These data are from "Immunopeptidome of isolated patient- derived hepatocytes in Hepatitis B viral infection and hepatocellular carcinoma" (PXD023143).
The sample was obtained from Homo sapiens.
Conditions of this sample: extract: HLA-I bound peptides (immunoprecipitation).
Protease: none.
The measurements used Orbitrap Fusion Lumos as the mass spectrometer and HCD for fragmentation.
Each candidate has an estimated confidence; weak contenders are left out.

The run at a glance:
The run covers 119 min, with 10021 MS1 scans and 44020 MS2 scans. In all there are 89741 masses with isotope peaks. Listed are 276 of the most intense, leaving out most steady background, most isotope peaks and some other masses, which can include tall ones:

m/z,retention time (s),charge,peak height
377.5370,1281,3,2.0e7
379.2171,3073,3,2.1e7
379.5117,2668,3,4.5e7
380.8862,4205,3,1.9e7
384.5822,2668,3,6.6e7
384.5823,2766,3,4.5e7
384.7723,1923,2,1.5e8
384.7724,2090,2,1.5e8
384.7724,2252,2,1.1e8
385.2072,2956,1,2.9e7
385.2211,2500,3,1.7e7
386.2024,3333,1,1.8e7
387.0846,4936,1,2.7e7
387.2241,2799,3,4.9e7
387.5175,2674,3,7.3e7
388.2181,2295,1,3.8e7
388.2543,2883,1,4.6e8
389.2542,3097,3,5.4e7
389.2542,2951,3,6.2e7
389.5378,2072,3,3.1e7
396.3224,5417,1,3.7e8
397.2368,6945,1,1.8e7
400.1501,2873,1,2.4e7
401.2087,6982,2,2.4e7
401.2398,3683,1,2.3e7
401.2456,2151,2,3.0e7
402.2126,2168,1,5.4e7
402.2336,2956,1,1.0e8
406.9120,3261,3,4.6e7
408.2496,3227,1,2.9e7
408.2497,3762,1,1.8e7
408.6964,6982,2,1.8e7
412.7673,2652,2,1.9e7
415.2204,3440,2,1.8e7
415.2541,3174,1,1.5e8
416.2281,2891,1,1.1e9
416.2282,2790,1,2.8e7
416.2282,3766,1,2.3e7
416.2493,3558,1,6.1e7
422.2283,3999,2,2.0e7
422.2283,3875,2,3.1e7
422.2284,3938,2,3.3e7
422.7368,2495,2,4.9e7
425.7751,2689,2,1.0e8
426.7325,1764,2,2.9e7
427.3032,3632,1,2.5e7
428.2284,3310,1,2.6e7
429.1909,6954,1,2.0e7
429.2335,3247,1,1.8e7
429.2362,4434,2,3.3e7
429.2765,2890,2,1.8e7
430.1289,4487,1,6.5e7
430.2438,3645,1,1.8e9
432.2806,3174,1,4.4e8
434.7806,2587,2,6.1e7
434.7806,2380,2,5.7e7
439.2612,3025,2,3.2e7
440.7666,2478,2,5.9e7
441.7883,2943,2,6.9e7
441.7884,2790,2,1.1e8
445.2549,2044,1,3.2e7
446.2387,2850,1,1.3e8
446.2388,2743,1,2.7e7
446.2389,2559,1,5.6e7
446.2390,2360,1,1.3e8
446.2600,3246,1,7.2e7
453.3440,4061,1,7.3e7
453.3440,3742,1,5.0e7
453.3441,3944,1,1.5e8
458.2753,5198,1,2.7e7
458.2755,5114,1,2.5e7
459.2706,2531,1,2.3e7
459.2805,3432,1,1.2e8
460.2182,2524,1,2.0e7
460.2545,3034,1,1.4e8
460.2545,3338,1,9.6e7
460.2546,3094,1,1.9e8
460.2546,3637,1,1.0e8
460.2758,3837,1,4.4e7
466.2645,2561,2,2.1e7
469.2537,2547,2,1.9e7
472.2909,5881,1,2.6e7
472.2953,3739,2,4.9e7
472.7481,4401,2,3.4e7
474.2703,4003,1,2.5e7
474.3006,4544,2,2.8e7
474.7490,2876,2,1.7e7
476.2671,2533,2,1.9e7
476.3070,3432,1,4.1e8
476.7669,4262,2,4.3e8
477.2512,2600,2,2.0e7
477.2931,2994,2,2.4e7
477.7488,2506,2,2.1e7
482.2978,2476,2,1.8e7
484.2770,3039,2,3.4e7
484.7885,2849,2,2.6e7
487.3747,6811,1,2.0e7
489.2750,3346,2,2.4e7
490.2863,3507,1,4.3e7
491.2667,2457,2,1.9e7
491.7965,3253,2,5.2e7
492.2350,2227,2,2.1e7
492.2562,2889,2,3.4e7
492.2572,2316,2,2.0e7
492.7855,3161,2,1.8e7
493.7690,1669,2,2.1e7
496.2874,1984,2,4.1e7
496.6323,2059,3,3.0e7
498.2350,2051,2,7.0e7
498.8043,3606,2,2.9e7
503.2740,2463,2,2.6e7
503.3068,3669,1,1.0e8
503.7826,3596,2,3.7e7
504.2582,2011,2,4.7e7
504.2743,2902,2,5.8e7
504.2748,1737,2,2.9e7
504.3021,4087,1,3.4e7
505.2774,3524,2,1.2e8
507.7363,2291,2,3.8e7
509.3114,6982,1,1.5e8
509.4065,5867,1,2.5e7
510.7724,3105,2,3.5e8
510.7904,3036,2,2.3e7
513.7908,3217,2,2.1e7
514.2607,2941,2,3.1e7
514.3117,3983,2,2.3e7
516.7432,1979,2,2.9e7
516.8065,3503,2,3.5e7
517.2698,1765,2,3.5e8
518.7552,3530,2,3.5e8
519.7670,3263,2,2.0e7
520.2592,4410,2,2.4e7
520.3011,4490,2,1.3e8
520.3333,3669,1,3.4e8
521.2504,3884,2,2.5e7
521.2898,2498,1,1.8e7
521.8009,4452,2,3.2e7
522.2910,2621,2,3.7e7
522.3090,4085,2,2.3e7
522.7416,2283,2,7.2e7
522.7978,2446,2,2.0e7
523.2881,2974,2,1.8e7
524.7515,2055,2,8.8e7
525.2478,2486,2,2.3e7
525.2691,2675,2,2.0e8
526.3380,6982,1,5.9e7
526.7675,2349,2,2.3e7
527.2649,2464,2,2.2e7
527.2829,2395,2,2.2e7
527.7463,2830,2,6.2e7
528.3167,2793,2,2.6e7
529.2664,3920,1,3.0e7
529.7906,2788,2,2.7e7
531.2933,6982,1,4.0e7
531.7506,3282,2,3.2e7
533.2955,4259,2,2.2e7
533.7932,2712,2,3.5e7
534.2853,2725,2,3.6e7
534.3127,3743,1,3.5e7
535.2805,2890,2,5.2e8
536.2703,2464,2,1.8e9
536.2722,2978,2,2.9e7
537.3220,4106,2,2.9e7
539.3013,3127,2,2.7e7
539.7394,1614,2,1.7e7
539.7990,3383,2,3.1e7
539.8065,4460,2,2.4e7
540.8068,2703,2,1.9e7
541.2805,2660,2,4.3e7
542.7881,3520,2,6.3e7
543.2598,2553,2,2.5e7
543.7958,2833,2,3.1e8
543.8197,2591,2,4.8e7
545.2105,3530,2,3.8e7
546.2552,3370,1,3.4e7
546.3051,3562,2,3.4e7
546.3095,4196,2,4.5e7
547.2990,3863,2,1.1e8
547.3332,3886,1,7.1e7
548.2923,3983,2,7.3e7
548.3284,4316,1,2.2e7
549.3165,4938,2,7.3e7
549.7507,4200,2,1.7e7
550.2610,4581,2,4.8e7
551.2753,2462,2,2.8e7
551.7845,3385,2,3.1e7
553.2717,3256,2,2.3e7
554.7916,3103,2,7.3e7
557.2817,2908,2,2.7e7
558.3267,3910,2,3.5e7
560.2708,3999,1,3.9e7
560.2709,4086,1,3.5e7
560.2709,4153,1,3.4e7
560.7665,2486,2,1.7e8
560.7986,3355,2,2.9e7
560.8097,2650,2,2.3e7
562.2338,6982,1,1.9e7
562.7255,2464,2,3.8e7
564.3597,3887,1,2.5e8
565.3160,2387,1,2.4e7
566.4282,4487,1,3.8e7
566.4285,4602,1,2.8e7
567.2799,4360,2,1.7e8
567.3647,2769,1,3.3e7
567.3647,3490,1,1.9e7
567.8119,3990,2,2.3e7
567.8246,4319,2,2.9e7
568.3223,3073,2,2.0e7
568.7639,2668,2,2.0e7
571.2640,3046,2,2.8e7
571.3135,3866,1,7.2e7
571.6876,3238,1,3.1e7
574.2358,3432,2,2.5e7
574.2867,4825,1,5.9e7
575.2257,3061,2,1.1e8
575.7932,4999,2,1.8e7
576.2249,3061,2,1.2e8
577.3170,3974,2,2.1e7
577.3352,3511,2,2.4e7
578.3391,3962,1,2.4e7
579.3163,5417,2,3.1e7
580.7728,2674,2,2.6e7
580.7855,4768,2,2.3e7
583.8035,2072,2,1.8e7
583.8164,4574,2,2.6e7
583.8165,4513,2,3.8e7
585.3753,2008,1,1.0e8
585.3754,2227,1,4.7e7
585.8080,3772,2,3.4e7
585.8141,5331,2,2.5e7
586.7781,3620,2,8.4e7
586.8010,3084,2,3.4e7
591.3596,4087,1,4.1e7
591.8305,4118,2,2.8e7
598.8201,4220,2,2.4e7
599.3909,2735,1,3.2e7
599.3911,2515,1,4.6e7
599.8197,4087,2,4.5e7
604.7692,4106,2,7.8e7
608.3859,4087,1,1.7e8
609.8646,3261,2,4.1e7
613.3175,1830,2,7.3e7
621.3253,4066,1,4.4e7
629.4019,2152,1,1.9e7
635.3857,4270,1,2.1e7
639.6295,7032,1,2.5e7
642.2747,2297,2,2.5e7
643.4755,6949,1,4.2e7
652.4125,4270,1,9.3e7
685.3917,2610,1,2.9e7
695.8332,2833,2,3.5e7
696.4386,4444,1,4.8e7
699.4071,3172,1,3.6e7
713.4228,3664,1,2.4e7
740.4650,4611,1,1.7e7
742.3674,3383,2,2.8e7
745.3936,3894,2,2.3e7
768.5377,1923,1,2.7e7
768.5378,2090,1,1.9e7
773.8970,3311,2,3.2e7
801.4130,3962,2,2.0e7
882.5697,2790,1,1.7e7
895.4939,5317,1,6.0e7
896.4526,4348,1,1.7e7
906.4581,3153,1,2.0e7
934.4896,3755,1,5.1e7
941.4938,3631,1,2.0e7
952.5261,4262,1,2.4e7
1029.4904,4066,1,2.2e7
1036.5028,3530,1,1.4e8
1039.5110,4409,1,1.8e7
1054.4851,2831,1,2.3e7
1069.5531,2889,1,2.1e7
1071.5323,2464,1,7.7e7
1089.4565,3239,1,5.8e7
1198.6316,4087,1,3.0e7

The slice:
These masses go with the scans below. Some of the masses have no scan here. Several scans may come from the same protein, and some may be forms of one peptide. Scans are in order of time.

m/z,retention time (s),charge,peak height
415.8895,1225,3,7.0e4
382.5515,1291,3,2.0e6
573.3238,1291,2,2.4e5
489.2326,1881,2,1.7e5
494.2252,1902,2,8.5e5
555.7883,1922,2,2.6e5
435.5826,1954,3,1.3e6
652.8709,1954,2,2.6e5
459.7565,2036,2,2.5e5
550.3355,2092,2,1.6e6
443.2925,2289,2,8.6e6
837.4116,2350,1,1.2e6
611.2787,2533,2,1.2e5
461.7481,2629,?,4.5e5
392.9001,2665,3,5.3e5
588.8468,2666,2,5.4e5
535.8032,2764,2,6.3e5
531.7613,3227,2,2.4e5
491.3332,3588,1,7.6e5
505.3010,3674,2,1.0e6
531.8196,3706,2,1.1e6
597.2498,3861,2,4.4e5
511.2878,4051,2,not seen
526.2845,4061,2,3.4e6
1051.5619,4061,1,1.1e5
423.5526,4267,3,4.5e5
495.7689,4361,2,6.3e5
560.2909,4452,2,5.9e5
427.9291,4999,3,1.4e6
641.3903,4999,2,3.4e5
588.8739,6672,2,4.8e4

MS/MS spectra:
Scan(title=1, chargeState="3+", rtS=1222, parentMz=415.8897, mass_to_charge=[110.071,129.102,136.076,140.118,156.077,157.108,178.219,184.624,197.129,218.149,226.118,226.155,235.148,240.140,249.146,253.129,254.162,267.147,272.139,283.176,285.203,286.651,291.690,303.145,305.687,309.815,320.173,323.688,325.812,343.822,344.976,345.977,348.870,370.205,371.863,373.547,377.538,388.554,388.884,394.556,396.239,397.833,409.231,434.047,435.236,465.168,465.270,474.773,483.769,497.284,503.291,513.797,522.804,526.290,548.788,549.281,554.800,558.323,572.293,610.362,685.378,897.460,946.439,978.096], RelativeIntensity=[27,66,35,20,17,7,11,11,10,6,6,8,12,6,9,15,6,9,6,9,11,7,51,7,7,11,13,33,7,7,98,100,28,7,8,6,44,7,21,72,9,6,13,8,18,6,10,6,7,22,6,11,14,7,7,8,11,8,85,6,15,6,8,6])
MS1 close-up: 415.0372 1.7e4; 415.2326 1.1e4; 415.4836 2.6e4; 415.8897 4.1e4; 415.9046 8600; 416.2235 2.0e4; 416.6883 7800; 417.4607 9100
Assignments:
immonium H	110.071
immonium Y	136.076
y1	156.077
y2	253.129
b4-H2O²⁺	272.139
b2	285.203
y4²⁺	286.651
precursor-CH4SO³⁺	394.556
y3	409.231
b4-CH4SO	497.284
y4	572.293
y5	685.378
y7-CH4SO	897.460
Interpretation: RKM[Oxidation]EIYRPH
ID confidence: 0.98
Source protein: Histone deacetylase 2 (HDAC2, Q92769) (or a close relative)

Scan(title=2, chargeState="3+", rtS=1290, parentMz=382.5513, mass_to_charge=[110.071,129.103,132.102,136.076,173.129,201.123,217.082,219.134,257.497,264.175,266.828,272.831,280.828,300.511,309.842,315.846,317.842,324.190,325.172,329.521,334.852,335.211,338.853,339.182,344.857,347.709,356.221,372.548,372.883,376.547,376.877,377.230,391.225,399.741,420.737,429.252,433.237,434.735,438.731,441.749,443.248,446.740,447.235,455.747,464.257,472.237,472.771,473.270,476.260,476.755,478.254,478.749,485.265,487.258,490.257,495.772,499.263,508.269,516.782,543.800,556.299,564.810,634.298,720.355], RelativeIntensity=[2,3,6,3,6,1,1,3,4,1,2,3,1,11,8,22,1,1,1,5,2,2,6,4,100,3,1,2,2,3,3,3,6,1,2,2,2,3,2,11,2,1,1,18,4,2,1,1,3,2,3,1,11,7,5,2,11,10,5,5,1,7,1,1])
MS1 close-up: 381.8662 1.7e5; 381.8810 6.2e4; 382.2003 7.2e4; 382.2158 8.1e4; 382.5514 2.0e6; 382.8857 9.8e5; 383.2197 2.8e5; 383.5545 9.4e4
Assignments:
y1	132.102
y2-H2O	201.123
y2	219.134
b5-NH3²⁺	347.709
b5²⁺	356.221
precursor-H2O³⁺	376.547
precursor-NH3³⁺	376.877
b6-NH3²⁺	391.225
b6²⁺	399.741
y7²⁺	438.731
b7-NH3²⁺	455.747
b7²⁺	464.257
b8-NH3²⁺	499.263
y6	720.355
Interpretation: RIRERSESL
ID confidence: 0.99
Source protein: Centrosomal protein of 170 kDa (CEP170, Q5SW79)

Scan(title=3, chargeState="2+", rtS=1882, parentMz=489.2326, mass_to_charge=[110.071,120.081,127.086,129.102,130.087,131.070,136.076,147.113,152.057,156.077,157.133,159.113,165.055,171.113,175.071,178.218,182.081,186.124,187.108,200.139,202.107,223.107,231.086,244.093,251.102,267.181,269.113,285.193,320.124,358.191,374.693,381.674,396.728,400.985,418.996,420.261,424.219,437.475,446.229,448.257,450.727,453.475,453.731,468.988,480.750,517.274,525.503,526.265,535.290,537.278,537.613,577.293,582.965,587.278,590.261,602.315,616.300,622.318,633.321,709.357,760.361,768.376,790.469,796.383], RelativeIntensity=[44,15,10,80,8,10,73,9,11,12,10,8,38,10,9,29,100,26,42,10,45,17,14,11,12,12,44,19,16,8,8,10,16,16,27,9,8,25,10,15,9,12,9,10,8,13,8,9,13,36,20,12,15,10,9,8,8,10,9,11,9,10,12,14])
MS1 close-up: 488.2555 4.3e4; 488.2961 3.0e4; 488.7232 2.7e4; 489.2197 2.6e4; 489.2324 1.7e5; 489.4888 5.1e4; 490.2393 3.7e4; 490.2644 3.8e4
Assignments:
immonium Y	136.076
y1	182.081
b2	186.124
y2-H2O	251.102
b3-H2O	267.181
y2	269.113
b3	285.193
a4	420.261
b4	448.257
b5-H2O	517.274
b5	535.290
b6	622.318
b7	709.357
b8	796.383
Interpretation: GKVYSSSSY
ID confidence: 0.99
Source protein: Zinc finger protein 766 (ZNF766, Q5HY98)

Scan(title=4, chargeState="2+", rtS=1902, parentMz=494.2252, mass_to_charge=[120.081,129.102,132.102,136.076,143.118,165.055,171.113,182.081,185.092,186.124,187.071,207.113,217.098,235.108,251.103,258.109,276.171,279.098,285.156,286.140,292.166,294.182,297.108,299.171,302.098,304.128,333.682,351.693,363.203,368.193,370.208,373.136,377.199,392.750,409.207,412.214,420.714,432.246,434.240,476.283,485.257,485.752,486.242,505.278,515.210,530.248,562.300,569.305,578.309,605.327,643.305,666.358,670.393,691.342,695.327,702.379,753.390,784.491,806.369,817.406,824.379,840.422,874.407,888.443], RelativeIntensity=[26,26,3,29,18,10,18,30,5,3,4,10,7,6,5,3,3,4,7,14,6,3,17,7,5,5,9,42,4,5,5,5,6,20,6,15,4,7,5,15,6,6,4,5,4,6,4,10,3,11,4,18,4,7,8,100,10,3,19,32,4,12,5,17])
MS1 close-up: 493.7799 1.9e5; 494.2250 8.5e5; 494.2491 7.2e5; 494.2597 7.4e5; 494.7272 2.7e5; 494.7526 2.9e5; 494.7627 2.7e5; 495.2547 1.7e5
Assignments:
immonium Y	136.076
y1	182.081
y2-H2O	279.098
b2	292.166
y2	297.108
b3	363.203
b4	434.240
b5	505.278
b6	562.300
b7	691.342
b8	806.369
y8	824.379
Interpretation: YKAAAGEDY
ID confidence: 0.99
Source protein: Tryptophan--tRNA ligase, cytoplasmic (WARS1, P23381)
Looks chimeric with: FSSPHGKDL/2 at m/z 494.25, with y1 132.102, b2 235.108, y4 432.246, y5 569.305, y6 666.358, y7 753.390, y8 840.422

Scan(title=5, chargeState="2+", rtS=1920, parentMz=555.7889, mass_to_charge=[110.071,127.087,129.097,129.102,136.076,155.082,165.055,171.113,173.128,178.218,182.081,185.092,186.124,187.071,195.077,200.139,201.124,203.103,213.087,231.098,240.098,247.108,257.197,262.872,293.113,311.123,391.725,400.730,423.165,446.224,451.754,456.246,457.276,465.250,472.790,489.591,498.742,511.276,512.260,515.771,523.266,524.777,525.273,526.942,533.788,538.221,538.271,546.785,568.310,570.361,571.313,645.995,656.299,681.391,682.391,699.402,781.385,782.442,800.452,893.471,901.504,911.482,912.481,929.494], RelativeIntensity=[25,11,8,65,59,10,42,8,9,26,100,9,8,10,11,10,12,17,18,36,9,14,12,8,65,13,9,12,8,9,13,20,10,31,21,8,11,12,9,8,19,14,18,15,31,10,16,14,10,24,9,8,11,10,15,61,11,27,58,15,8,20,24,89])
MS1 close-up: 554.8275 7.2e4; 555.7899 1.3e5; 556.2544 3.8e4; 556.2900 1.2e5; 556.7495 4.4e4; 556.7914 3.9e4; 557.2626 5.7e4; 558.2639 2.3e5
Assignments:
immonium Y	136.076
y1	182.081
internal-KA	200.139
internal-ET-CO	203.103
internal-ET-H2O	213.087
internal-ET	231.098
b2	257.197
y2-H2O	293.113
y2	311.123
b7-H2O²⁺	391.725
b7²⁺	400.730
b8-H2O²⁺	456.246
b4	457.276
b8²⁺	465.250
precursor-H2O²⁺	546.785
b5	570.361
b6-H2O	681.391
b6	699.402
b7-H2O	782.442
b7	800.452
a8	901.504
b8-H2O	911.482
b8	929.494
Interpretation: KKAEIETEY
ID confidence: 0.99
Source protein: SLIT-ROBO Rho GTPase-activating protein 1 (SRGAP1, Q7Z6B7)

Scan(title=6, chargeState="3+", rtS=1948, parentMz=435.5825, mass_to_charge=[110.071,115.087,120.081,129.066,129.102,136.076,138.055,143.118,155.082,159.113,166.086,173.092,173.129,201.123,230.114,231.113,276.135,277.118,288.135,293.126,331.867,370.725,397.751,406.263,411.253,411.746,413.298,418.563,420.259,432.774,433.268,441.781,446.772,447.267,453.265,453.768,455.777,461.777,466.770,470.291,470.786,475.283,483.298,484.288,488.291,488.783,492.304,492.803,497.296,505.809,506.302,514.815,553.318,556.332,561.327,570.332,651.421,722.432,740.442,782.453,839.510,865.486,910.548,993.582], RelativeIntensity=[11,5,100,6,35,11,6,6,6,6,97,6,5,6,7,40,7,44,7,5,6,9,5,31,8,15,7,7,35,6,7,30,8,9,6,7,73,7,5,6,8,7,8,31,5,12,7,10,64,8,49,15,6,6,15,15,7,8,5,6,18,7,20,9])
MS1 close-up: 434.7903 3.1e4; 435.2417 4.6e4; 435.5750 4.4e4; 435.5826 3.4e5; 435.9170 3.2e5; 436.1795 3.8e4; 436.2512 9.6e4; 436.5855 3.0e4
Assignments:
immonium F	120.081
b2²⁺	129.102
internal-AT-H2O	155.082
y1	166.086
internal-AT	173.092
internal-TV-CO	173.129
internal-TV	201.123
internal-TQ	230.114
y2-H2O	276.135
y2-NH3	277.118
b6²⁺	370.725
b7-H2O²⁺	411.253
b7-NH3²⁺	411.746
b3	413.298
b7²⁺	420.259
b8-H2O²⁺	446.772
b8-NH3²⁺	447.267
b8²⁺	455.777
b9-H2O²⁺	497.296
b9²⁺	506.302
b10-H2O²⁺	561.327
b10²⁺	570.332
b6-H2O	722.432
b6	740.442
b7	839.510
b8	910.548
b9-H2O	993.582
Interpretation: KKRPETVATQF
ID confidence: 0.99
Source protein: Unconventional myosin-Ic (MYO1C, O00159)

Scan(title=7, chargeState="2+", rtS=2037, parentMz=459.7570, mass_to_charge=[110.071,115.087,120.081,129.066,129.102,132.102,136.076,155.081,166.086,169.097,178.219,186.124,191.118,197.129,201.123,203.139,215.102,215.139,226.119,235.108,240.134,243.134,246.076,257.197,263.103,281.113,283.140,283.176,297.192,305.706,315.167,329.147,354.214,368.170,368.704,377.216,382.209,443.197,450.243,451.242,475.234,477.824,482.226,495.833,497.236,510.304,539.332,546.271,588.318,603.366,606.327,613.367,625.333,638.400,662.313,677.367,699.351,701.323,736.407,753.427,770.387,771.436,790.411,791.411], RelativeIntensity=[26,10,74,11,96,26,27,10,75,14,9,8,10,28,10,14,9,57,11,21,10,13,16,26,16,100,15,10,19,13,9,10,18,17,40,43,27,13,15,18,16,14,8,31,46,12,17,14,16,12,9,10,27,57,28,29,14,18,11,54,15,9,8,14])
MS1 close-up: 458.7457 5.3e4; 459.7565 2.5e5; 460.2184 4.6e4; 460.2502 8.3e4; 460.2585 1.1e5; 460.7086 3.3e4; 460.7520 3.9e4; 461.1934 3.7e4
Assignments:
immonium F	120.081
y1	166.086
internal-PAG	226.119
b2	257.197
y2-H2O	263.103
y2	281.113
internal-PAGG	283.140
internal-KPA	297.192
internal-GGVD	329.147
internal-KPAG	354.214
b8-NH3²⁺	368.704
b8²⁺	377.216
internal-PAGGV	382.209
precursor-NH3²⁺	451.242
internal-PAGGVD	497.236
b6	539.332
b7	638.400
y7	662.313
b8	753.427
y8	790.411
Interpretation: KKPAGGVDF
ID confidence: 0.90
Source protein: Protein PAXX (PAXX, Q9BUH6)

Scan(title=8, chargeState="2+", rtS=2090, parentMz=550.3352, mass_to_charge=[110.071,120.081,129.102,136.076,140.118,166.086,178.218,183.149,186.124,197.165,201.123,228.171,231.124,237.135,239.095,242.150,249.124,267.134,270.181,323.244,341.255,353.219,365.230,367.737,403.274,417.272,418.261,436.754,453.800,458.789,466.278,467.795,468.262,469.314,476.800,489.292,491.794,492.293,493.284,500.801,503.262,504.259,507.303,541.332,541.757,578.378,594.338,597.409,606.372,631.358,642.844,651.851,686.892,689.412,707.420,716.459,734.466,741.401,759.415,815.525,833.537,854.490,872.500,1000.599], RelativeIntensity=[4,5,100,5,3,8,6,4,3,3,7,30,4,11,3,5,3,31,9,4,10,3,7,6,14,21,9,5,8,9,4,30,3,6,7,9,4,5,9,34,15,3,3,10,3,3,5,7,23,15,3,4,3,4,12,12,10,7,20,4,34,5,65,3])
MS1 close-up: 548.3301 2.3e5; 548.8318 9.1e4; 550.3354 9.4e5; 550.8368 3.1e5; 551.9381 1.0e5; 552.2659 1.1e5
Assignments:
immonium H	110.071
immonium F	120.081
y1	166.086
internal-VT	201.123
b2	228.171
internal-HV	237.135
internal-IQ	242.150
y2-H2O	249.124
y2	267.134
b3-H2O	323.244
b3	341.255
internal-KHV	365.230
b6²⁺	367.737
b7²⁺	417.272
y7²⁺	436.754
b8-H2O²⁺	458.789
internal-KHVT	466.278
b8²⁺	467.795
b4	469.314
y8-H2O²⁺	491.794
y8-H2O²⁺ 13C	492.293
y8²⁺	500.801
y4	503.262
internal-IQKH	507.303
precursor-H2O²⁺	541.332
b5	597.409
y5	631.358
b6-H2O	716.459
b6	734.466
y6-H2O	741.401
y6	759.415
b7-H2O	815.525
b7	833.537
y7-H2O	854.490
y7	872.500
y8	1000.599
Interpretation: VKIQKHVTF
ID confidence: 0.99
Source protein: Tryptophan--tRNA ligase, cytoplasmic (WARS1, P23381)

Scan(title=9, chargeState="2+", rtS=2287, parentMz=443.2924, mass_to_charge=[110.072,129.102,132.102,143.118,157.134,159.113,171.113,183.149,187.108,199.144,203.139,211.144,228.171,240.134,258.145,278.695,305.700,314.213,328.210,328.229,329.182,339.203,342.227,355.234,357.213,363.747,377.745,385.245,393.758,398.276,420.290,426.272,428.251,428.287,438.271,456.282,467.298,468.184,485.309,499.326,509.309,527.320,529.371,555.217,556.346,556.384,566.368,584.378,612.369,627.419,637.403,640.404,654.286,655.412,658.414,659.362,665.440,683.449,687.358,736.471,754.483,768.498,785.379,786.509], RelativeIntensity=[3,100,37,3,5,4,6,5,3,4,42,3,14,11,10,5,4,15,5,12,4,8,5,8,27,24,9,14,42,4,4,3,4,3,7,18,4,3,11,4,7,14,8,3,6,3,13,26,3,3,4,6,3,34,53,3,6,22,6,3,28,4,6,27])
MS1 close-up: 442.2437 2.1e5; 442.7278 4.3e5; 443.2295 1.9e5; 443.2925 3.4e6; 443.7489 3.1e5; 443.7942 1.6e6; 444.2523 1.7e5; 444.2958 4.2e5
Assignments:
y1	132.102
internal-VA-CO	143.118
internal-VA	171.113
internal-VV	199.144
y2	203.139
b2-NH3	211.144
b2	228.171
internal-KE-H2O	240.134
internal-KE	258.145
b3-H2O	339.203
b6²⁺	342.227
b3	357.213
b7²⁺	377.745
y7-NH3²⁺	385.245
y7²⁺	393.758
internal-KVVA	398.276
internal-EKVV	456.282
b4-H2O	467.298
b4	485.309
y5	529.371
a5	556.384
b5-H2O	566.368
b5	584.378
y6-H2O	640.404
y6	658.414
b6-H2O	665.440
b6	683.449
b7-H2O	736.471
b7	754.483
y7-H2O	768.498
y7	786.509
Interpretation: VKEKVVAL
ID confidence: 0.99
Source protein: Interleukin-32 (IL32, P24001)

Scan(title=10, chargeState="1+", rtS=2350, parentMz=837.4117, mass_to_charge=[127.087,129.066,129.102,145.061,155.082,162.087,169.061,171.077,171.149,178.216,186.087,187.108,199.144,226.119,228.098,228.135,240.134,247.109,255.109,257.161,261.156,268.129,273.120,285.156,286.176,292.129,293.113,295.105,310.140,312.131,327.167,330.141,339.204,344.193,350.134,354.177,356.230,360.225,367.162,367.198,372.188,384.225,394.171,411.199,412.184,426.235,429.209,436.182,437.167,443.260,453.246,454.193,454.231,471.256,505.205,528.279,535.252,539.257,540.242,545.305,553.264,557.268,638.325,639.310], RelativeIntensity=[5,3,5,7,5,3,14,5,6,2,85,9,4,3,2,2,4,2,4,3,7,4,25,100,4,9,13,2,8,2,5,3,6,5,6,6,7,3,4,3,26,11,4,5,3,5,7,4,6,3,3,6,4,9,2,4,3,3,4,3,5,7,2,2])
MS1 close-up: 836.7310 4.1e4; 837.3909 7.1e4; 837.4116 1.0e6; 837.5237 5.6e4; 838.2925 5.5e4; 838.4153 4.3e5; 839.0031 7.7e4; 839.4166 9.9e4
Assignments:
internal-SG	145.061
internal-VV-CO	171.149
b2	186.087
internal-VS	187.108
internal-VV	199.144
internal-QV	228.135
internal-SGQ-H2O	255.109
a3	257.161
internal-SGQ	273.120
b3	285.156
internal-VVS	286.176
y2-H2O	292.129
y2	310.140
a4	356.230
y3	367.162
b4-NH3	367.198
internal-VSGQ	372.188
b4	384.225
y4-H2O	436.182
y4-NH3	437.167
a5	443.260
b5-H2O	453.246
y4	454.193
b5-NH3	454.231
b5	471.256
b6	528.279
y5-H2O	535.252
y5	553.264
b7-H2O	638.325
b7-NH3	639.310
Interpretation: GQVVSGQY
ID confidence: 0.99
Source protein: Endothelial PAS domain-containing protein 1 (EPAS1, Q99814)

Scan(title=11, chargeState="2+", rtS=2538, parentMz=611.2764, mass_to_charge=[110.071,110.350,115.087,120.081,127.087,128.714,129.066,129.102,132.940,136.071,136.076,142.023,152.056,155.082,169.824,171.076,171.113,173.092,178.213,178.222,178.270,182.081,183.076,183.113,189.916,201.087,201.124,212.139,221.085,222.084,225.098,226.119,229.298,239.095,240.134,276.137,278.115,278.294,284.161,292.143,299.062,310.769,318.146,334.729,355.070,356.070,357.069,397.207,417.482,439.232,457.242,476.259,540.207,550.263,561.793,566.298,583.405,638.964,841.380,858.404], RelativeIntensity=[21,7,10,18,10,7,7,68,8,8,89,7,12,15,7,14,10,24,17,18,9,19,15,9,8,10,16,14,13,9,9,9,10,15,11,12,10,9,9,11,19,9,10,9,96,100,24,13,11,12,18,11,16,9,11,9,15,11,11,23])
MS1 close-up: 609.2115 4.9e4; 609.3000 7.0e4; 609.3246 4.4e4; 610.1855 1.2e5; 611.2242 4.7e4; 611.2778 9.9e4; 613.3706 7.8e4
Assignments: none
Interpretation: unknown

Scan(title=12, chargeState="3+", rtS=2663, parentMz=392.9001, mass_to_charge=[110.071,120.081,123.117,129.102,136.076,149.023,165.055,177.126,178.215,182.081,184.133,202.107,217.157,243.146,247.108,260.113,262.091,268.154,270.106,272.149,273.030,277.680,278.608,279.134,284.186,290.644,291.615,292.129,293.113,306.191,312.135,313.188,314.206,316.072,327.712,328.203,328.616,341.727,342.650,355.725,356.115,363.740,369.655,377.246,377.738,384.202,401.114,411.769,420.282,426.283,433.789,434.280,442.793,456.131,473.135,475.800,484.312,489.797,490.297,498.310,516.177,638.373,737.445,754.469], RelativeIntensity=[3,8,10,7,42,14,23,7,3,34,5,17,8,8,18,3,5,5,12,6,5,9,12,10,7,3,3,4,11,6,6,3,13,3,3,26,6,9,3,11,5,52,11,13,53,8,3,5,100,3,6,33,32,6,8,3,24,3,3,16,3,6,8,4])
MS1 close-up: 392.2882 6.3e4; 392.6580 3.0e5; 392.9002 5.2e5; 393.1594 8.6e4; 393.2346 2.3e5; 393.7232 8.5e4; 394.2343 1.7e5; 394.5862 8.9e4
Assignments:
immonium Y	136.076
y1	182.081
b4²⁺	277.680
y2-H2O	292.129
y2-NH3	293.113
internal-TVI	314.206
b5²⁺	328.203
b6²⁺	377.738
b7²⁺	434.280
b8-NH3²⁺	489.797
b8-NH3²⁺ 13C	490.297
b8²⁺	498.310
b5-NH3	638.373
b6-NH3	737.445
b6	754.469
Interpretation: RQIRTVIQY
ID confidence: 0.99
Source protein: CTD nuclear envelope phosphatase 1 (CTDNEP1, O95476)

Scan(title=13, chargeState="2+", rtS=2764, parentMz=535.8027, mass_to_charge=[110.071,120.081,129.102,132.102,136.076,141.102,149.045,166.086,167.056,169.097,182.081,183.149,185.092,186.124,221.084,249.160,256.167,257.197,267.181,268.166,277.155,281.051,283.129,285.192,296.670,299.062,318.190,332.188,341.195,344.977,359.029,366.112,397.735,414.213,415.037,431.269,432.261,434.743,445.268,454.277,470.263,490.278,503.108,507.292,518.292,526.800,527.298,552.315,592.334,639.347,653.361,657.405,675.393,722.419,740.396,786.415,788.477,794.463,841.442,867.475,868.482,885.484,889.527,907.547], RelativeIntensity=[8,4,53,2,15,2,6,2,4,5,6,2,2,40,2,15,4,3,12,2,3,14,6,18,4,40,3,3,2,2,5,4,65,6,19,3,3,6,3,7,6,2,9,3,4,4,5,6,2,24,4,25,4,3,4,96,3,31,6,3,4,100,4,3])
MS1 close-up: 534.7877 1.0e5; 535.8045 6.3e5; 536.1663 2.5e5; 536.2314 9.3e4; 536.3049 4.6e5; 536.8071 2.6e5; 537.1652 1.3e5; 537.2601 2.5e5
Assignments:
immonium F	120.081
immonium Y	136.076
b2-NH3	169.097
y1	182.081
b2	186.124
a3	257.197
b3-H2O	267.181
b3-NH3	268.166
y2	283.129
b3	285.192
b4	432.261
b8²⁺	445.268
internal-VFSR	490.278
y8²⁺	507.292
precursor-H2O²⁺	526.800
precursor-H2O²⁺ 13C	527.298
y4	552.315
y5	639.347
b6	675.393
y6	786.415
b7	788.477
y7-H2O	867.475
y7	885.484
b8	889.527
Interpretation: GKVFSRITY
ID confidence: 0.99
Source protein: Zinc finger protein 766 (ZNF766, Q5HY98)

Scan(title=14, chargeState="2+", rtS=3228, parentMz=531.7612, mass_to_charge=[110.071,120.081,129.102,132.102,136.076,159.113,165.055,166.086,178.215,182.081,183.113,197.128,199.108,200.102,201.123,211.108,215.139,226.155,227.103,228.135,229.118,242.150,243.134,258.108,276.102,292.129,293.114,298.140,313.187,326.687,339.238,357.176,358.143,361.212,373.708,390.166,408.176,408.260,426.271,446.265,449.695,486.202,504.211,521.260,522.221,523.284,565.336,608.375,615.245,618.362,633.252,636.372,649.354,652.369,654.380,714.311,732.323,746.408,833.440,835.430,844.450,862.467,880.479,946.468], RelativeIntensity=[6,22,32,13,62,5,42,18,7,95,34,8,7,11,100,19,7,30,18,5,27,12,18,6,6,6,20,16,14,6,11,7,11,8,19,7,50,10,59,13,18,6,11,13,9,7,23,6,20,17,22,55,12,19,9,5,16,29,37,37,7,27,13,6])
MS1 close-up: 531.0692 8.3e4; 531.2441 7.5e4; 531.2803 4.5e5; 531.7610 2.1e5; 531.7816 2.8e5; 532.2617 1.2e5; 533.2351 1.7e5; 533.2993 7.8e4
Assignments:
y1	132.102
a2	201.123
b2-H2O	211.108
b2	229.118
y2-H2O	242.150
y2-NH3	243.134
y3-H2O	313.187
internal-QEV	357.176
b3-H2O	358.143
b4-H2O	486.202
b4	504.211
b5-H2O	615.245
b5	633.252
b6-H2O	714.311
b6	732.323
Interpretation: EVM[Oxidation]QEVAQL
ID confidence: 0.99
Source protein: Serine--tRNA ligase, cytoplasmic (SARS1, P49591)

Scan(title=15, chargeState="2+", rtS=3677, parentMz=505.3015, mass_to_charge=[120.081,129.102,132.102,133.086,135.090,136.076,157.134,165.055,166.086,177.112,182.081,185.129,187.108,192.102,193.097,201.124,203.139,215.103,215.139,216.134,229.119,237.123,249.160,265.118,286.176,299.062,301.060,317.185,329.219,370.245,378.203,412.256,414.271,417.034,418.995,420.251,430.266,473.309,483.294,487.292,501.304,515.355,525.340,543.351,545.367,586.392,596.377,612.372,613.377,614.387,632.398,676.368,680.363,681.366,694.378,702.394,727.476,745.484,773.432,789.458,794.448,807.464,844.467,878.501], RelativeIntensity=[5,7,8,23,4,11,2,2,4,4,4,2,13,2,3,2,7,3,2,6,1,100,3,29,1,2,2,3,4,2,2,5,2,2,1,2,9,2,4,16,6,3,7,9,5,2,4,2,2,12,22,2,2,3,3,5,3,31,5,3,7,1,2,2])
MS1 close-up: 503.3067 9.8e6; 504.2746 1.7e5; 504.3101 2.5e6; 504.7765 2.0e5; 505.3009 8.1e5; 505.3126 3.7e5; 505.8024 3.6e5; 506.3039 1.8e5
Assignments:
y1	132.102
immonium Y	136.076
y2-H2O	185.129
internal-IS	201.124
y2	203.139
internal-TI	215.139
internal-SK	216.134
a2	237.123
b2	265.118
internal-TIA	286.176
internal-SKT	317.185
internal-ISK	329.219
b3	378.203
internal-KTIA	414.271
internal-ISKT	430.266
y5	545.367
y6-H2O	614.387
y6	632.398
b6-H2O	676.368
b6	694.378
y7-H2O	727.476
y7	745.484
b7-H2O	789.458
b7	807.464
b8	878.501
Interpretation: TYISKTIAL
ID confidence: 0.99
Source protein: Exocyst complex component 3-like protein 2 (EXOC3L2, Q2M3D2)

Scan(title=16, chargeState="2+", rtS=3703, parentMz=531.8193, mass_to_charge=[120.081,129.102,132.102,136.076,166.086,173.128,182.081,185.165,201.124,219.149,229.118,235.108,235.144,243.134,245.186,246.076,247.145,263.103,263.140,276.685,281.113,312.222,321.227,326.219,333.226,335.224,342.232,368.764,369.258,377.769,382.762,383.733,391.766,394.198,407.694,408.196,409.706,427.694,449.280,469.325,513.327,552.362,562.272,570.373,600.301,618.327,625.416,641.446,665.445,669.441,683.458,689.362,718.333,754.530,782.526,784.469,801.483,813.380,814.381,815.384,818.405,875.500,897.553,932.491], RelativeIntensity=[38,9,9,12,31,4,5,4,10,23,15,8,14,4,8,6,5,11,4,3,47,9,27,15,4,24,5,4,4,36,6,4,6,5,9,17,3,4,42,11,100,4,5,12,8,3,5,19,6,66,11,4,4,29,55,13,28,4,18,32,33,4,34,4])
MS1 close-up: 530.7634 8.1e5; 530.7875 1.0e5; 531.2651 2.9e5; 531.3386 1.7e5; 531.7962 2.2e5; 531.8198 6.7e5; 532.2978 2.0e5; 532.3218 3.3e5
Assignments:
immonium F	120.081
y1	166.086
internal-TV-CO	173.128
internal-TV	201.124
internal-ID	229.118
y2-H2O	263.103
b5-H2O²⁺	276.685
y2	281.113
b6-H2O²⁺	326.219
b6²⁺	335.224
b7-H2O²⁺	382.762
b7²⁺	391.766
y3	394.198
b8²⁺	449.280
b4	469.325
b5-H2O	552.362
b5	570.373
a6	641.446
b6	669.441
a7	754.530
b7	782.526
b8	897.553
Interpretation: RKALTVIDF
ID confidence: 0.99
Source protein: Unconventional myosin-Ic (MYO1C, O00159)

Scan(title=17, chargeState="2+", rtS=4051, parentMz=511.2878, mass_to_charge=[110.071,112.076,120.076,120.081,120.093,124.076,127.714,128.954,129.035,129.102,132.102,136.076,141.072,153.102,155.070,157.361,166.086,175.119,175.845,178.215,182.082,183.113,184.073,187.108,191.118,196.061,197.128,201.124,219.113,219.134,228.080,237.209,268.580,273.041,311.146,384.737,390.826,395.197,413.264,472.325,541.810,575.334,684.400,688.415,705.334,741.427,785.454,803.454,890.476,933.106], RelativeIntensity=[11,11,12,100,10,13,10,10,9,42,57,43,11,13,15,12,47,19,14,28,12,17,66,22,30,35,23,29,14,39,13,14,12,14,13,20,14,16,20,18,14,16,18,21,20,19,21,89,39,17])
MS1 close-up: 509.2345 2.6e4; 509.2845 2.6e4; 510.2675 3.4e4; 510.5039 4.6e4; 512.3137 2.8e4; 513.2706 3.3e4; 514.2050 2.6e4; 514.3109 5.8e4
Assignments:
immonium F	120.081
y1	132.102
a2	191.118
y2-H2O	201.124
b2	219.113
y2	219.134
b5	575.334
b6	688.415
y7-H2O	785.454
b8	890.476
Interpretation: FASRIIDSL
ID confidence: 0.99
Source protein: UDP-glucose 6-dehydrogenase (UGDH, O60701)

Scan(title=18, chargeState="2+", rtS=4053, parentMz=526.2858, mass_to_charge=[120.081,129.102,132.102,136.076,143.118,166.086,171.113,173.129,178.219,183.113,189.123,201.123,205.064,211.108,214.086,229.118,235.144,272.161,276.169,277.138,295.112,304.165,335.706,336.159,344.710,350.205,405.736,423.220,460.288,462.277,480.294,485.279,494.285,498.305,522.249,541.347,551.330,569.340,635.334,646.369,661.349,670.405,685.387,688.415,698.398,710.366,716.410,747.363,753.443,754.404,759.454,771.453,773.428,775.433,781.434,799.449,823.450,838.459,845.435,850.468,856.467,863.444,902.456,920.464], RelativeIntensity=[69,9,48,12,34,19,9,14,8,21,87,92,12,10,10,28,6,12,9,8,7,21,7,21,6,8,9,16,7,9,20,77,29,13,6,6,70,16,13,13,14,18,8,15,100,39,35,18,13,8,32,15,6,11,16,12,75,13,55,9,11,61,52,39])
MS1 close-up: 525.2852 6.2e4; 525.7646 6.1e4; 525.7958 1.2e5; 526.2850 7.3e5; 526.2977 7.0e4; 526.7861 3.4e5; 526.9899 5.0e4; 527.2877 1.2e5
Assignments:
immonium F	120.081
y1	132.102
y2-H2O	171.113
y2	189.123
a2	201.123
internal-M[Oxidation]G	205.064
b2-H2O	211.108
b2	229.118
y3-CH4SO	272.161
b5-H2O²⁺	276.169
internal-FM[Oxidation]	295.112
y3	336.159
b7-H2O²⁺	423.220
b4-H2O	480.294
precursor-CH4SO²⁺	494.285
b4	498.305
internal-RAFM[Oxidation]	522.249
a5	541.347
b5-H2O	551.330
b5	569.340
y6-CH4SO	646.369
a6	688.415
b6-H2O	698.398
y6	710.366
b6	716.410
y7-CH4SO	759.454
b7-CH4SO	799.449
y7	823.450
b7-H2O	845.435
b8-CH4SO	856.467
b7	863.444
b8-H2O	902.456
b8	920.464
Interpretation: EVIRAFM[Oxidation]GL
ID confidence: 0.99
Source protein: Sodium-coupled neutral amino acid transporter 4 (SLC38A4, Q969I6)

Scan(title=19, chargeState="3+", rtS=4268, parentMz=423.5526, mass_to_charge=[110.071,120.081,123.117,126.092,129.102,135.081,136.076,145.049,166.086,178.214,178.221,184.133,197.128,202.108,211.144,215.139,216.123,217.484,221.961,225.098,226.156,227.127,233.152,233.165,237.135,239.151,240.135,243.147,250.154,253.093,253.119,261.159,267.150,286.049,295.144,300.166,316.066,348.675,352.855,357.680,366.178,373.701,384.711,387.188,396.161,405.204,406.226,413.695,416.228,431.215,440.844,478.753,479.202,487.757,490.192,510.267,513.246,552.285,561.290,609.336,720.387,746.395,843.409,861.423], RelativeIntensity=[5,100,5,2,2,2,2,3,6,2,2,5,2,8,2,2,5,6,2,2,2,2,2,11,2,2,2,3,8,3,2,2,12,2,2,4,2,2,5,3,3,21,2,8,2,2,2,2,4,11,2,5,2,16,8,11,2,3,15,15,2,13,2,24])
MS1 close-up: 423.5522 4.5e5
Assignments:
immonium H	110.071
immonium F	120.081
y1	166.086
internal-DH-CO	225.098
internal-FL-CO	233.165
internal-HV	237.135
internal-DH	253.093
y2	253.119
internal-FL	261.159
a2	267.150
b2	295.144
internal-LDH	366.178
y6²⁺	373.701
y7²⁺	431.215
y8-H2O²⁺	478.753
y8²⁺	487.757
y4	510.267
internal-FLDH	513.246
b9²⁺	552.285
y9²⁺	561.290
y5	609.336
y6	746.395
y7-H2O	843.409
y7	861.423
Interpretation: FFLDHVRTSF
ID confidence: 0.99
Source protein: Unconventional myosin-Ic (MYO1C, O00159)

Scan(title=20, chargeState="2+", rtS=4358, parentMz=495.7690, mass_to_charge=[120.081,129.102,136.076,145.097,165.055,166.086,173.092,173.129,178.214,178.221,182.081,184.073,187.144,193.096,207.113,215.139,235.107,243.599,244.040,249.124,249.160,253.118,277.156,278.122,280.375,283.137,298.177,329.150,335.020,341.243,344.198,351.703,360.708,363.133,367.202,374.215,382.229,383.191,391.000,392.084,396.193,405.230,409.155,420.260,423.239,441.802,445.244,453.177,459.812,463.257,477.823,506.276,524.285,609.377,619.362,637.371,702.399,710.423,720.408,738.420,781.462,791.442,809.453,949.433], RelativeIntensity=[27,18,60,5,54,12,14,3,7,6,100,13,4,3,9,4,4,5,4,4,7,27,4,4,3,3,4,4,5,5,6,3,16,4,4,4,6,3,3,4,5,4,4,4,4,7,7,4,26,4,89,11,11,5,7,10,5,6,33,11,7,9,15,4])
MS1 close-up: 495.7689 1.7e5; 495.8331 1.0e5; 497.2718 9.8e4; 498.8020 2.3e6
Assignments:
immonium F	120.081
immonium Y	136.076
internal-TA-CO	145.097
internal-TA	173.092
y1	182.081
internal-TL-CO	187.144
internal-TL	215.139
y2-H2O	235.107
internal-FT	249.124
y2	253.118
b6-H2O²⁺	360.708
internal-FFT	396.193
b7²⁺	405.230
b3	423.239
internal-FTLT	463.257
b4-H2O	506.276
b4	524.285
a5	609.377
b5-H2O	619.362
b5	637.371
a6	710.423
b6-H2O	720.408
b6	738.420
a7	781.462
b7-H2O	791.442
b7	809.453
Interpretation: KFFTLTAY
ID confidence: 0.99
Source protein: UDP-glucuronosyltransferase 1A4 (UGT1A4, P22310)

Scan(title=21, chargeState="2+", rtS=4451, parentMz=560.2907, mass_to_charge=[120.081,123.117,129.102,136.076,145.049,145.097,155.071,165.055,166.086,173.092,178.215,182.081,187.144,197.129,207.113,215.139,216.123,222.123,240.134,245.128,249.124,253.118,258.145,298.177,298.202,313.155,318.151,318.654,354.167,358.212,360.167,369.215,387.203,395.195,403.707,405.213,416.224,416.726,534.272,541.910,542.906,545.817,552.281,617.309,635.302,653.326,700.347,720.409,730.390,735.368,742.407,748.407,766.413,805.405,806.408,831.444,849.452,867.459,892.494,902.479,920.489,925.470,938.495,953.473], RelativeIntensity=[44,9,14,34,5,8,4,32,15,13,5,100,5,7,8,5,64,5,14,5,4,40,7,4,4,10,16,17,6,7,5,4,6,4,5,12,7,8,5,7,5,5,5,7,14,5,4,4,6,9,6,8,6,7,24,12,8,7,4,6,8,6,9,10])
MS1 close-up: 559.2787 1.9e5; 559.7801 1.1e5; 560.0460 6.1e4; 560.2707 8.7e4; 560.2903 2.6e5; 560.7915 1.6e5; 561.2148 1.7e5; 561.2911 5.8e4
Relative to scan 20, the neutral mass is about 129.04 Da heavier. Recurring here: that scan's y1 and y2. Moved by the same mass: scan 20's b3 to 552.281 (b4 here), b4 to 653.326 (b5 here), b5 to 766.413 (b6 here), b6 to 867.459 (b7 here), b7 to 938.495 (b8 here).
Assignments:
immonium F	120.081
immonium Y	136.076
internal-TA-CO	145.097
internal-TA	173.092
y1	182.081
internal-TL-CO	187.144
internal-TL-H2O	197.129
internal-TL	215.139
b2-H2O	240.134
internal-FT	249.124
y2	253.118
b2	258.145
b5-NH3²⁺	318.654
y3	354.167
b3-H2O	387.203
b3	405.213
b4-H2O	534.272
b4	552.281
b5	653.326
b6-H2O	748.407
b6	766.413
b7-H2O	849.452
b7	867.459
b8-H2O	920.489
b8	938.495
Interpretation: EKFFTLTAY
ID confidence: 0.99
Source protein: UDP-glucuronosyltransferase 1A4 (UGT1A4, P22310)

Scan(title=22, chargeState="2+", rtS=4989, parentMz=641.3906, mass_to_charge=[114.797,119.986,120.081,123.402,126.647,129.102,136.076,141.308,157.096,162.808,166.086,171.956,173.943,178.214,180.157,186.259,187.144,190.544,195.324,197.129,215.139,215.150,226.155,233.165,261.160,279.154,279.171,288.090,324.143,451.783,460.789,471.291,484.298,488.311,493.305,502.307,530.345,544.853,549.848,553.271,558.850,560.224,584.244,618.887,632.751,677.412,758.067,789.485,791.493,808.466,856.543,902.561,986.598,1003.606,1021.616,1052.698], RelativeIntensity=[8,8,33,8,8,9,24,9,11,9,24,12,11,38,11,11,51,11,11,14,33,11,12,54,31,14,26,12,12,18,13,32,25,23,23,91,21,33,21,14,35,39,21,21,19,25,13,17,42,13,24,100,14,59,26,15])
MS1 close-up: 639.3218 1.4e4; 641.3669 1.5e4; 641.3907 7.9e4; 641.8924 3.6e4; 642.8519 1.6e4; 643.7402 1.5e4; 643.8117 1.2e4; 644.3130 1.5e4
Assignments:
immonium F	120.081
y1	166.086
internal-TL-CO	187.144
internal-TL-H2O	197.129
internal-TL	215.139
internal-PK	226.155
a2	233.165
b2	261.160
y2	279.171
b7²⁺	451.783
b8-H2O²⁺	493.305
b8²⁺	502.307
b4	530.345
b9-H2O²⁺	549.848
b9²⁺	558.850
b5	677.412
b7	902.561
b8	1003.606
y8	1021.616
Interpretation: IFIRFPKTLF
ID confidence: 0.99
Source protein: Unconventional myosin-Ic (MYO1C, O00159)

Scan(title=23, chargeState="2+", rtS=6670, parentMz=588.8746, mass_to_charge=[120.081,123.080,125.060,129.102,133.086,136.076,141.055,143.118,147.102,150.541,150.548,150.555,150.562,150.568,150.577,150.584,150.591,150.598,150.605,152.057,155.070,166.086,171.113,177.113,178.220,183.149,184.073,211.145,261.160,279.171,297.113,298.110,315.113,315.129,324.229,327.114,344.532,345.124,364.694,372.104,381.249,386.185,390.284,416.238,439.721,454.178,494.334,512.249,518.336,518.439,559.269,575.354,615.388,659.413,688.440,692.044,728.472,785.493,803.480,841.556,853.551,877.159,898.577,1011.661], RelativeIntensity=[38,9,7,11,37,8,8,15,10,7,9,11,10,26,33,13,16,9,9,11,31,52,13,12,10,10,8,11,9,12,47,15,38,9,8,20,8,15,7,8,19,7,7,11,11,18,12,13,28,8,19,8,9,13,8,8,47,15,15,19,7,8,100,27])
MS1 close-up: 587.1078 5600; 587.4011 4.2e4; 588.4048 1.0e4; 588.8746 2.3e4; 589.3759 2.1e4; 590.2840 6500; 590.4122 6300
Assignments:
immonium F	120.081
immonium Y	136.076
y1	166.086
y2-H2O	261.160
y2	279.171
internal-LLP	324.229
internal-PILG	381.249
internal-PILGL	494.334
b4	518.336
b5	615.388
y6	659.413
b6	728.472
b7	841.556
b8	898.577
b9	1011.661
Interpretation: KYLLPILGLF
ID confidence: 0.99
Source protein: 11-beta-hydroxysteroid dehydrogenase 1 (HSD11B1, P28845)

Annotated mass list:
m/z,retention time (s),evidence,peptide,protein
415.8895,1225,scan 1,RKM[Oxidation]EIYRPH,HDAC2 (or a close relative)
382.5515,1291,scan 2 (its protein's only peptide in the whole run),RIRERSESL,CEP170 (rests on one peptide)
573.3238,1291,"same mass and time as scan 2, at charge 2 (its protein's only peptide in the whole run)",RIRERSESL,CEP170 (rests on one peptide)
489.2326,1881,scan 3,GKVYSSSSY,ZNF766
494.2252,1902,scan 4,YKAAAGEDY,WARS1
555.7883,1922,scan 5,KKAEIETEY,SRGAP1
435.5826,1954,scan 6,KKRPETVATQF,MYO1C
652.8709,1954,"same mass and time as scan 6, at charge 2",KKRPETVATQF,MYO1C
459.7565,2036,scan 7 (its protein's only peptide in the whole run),KKPAGGVDF,PAXX (rests on one peptide)
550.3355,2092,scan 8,VKIQKHVTF,WARS1
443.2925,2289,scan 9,VKEKVVAL,IL32
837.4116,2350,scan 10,GQVVSGQY,EPAS1
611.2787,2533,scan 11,unlabelled,-
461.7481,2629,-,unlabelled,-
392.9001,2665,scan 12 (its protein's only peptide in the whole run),RQIRTVIQY,CTDNEP1 (rests on one peptide)
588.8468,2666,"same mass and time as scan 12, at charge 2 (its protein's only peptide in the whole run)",RQIRTVIQY,CTDNEP1 (rests on one peptide)
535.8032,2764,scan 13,GKVFSRITY,ZNF766
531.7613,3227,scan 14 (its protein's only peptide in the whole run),EVM[Oxidation]QEVAQL,SARS1 (rests on one peptide)
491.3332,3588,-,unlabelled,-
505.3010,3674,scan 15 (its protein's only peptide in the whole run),TYISKTIAL,EXOC3L2 (rests on one peptide)
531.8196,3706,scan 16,RKALTVIDF,MYO1C
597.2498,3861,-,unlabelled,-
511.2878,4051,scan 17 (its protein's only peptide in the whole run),FASRIIDSL,UGDH (rests on one peptide)
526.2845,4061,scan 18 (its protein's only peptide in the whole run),EVIRAFM[Oxidation]GL,SLC38A4 (rests on one peptide)
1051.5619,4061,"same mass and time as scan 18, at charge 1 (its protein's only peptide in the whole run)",EVIRAFM[Oxidation]GL,SLC38A4 (rests on one peptide)
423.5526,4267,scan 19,FFLDHVRTSF,MYO1C
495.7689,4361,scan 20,KFFTLTAY,UGT1A4
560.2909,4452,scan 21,EKFFTLTAY,UGT1A4
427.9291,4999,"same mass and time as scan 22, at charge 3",IFIRFPKTLF,MYO1C
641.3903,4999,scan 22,IFIRFPKTLF,MYO1C
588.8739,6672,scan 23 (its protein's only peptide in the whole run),KYLLPILGLF,HSD11B1 (rests on one peptide)

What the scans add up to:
- Scans 3 and 13: 2 peptides of Zinc finger protein 766 (ZNF766, Q5HY98). These scans cover residues 277-285 and 305-313 of its 468 residues.
- Scans 4 and 8: 2 peptides of Tryptophan--tRNA ligase, cytoplasmic (WARS1, P23381). These scans cover residues 50-58 and 252-260 of its 471 residues.
- Scans 6, 16, 19 and 22: 4 peptides of Unconventional myosin-Ic (MYO1C, O00159). These scans cover residues 288-296, 594-604, 715-724 and 807-816 of its 1063 residues.
- Scans 20 and 21: 2 peptides of UDP-glucuronosyltransferase 1A4 (UGT1A4, P22310). These scans cover residues 72-80 of its 534 residues.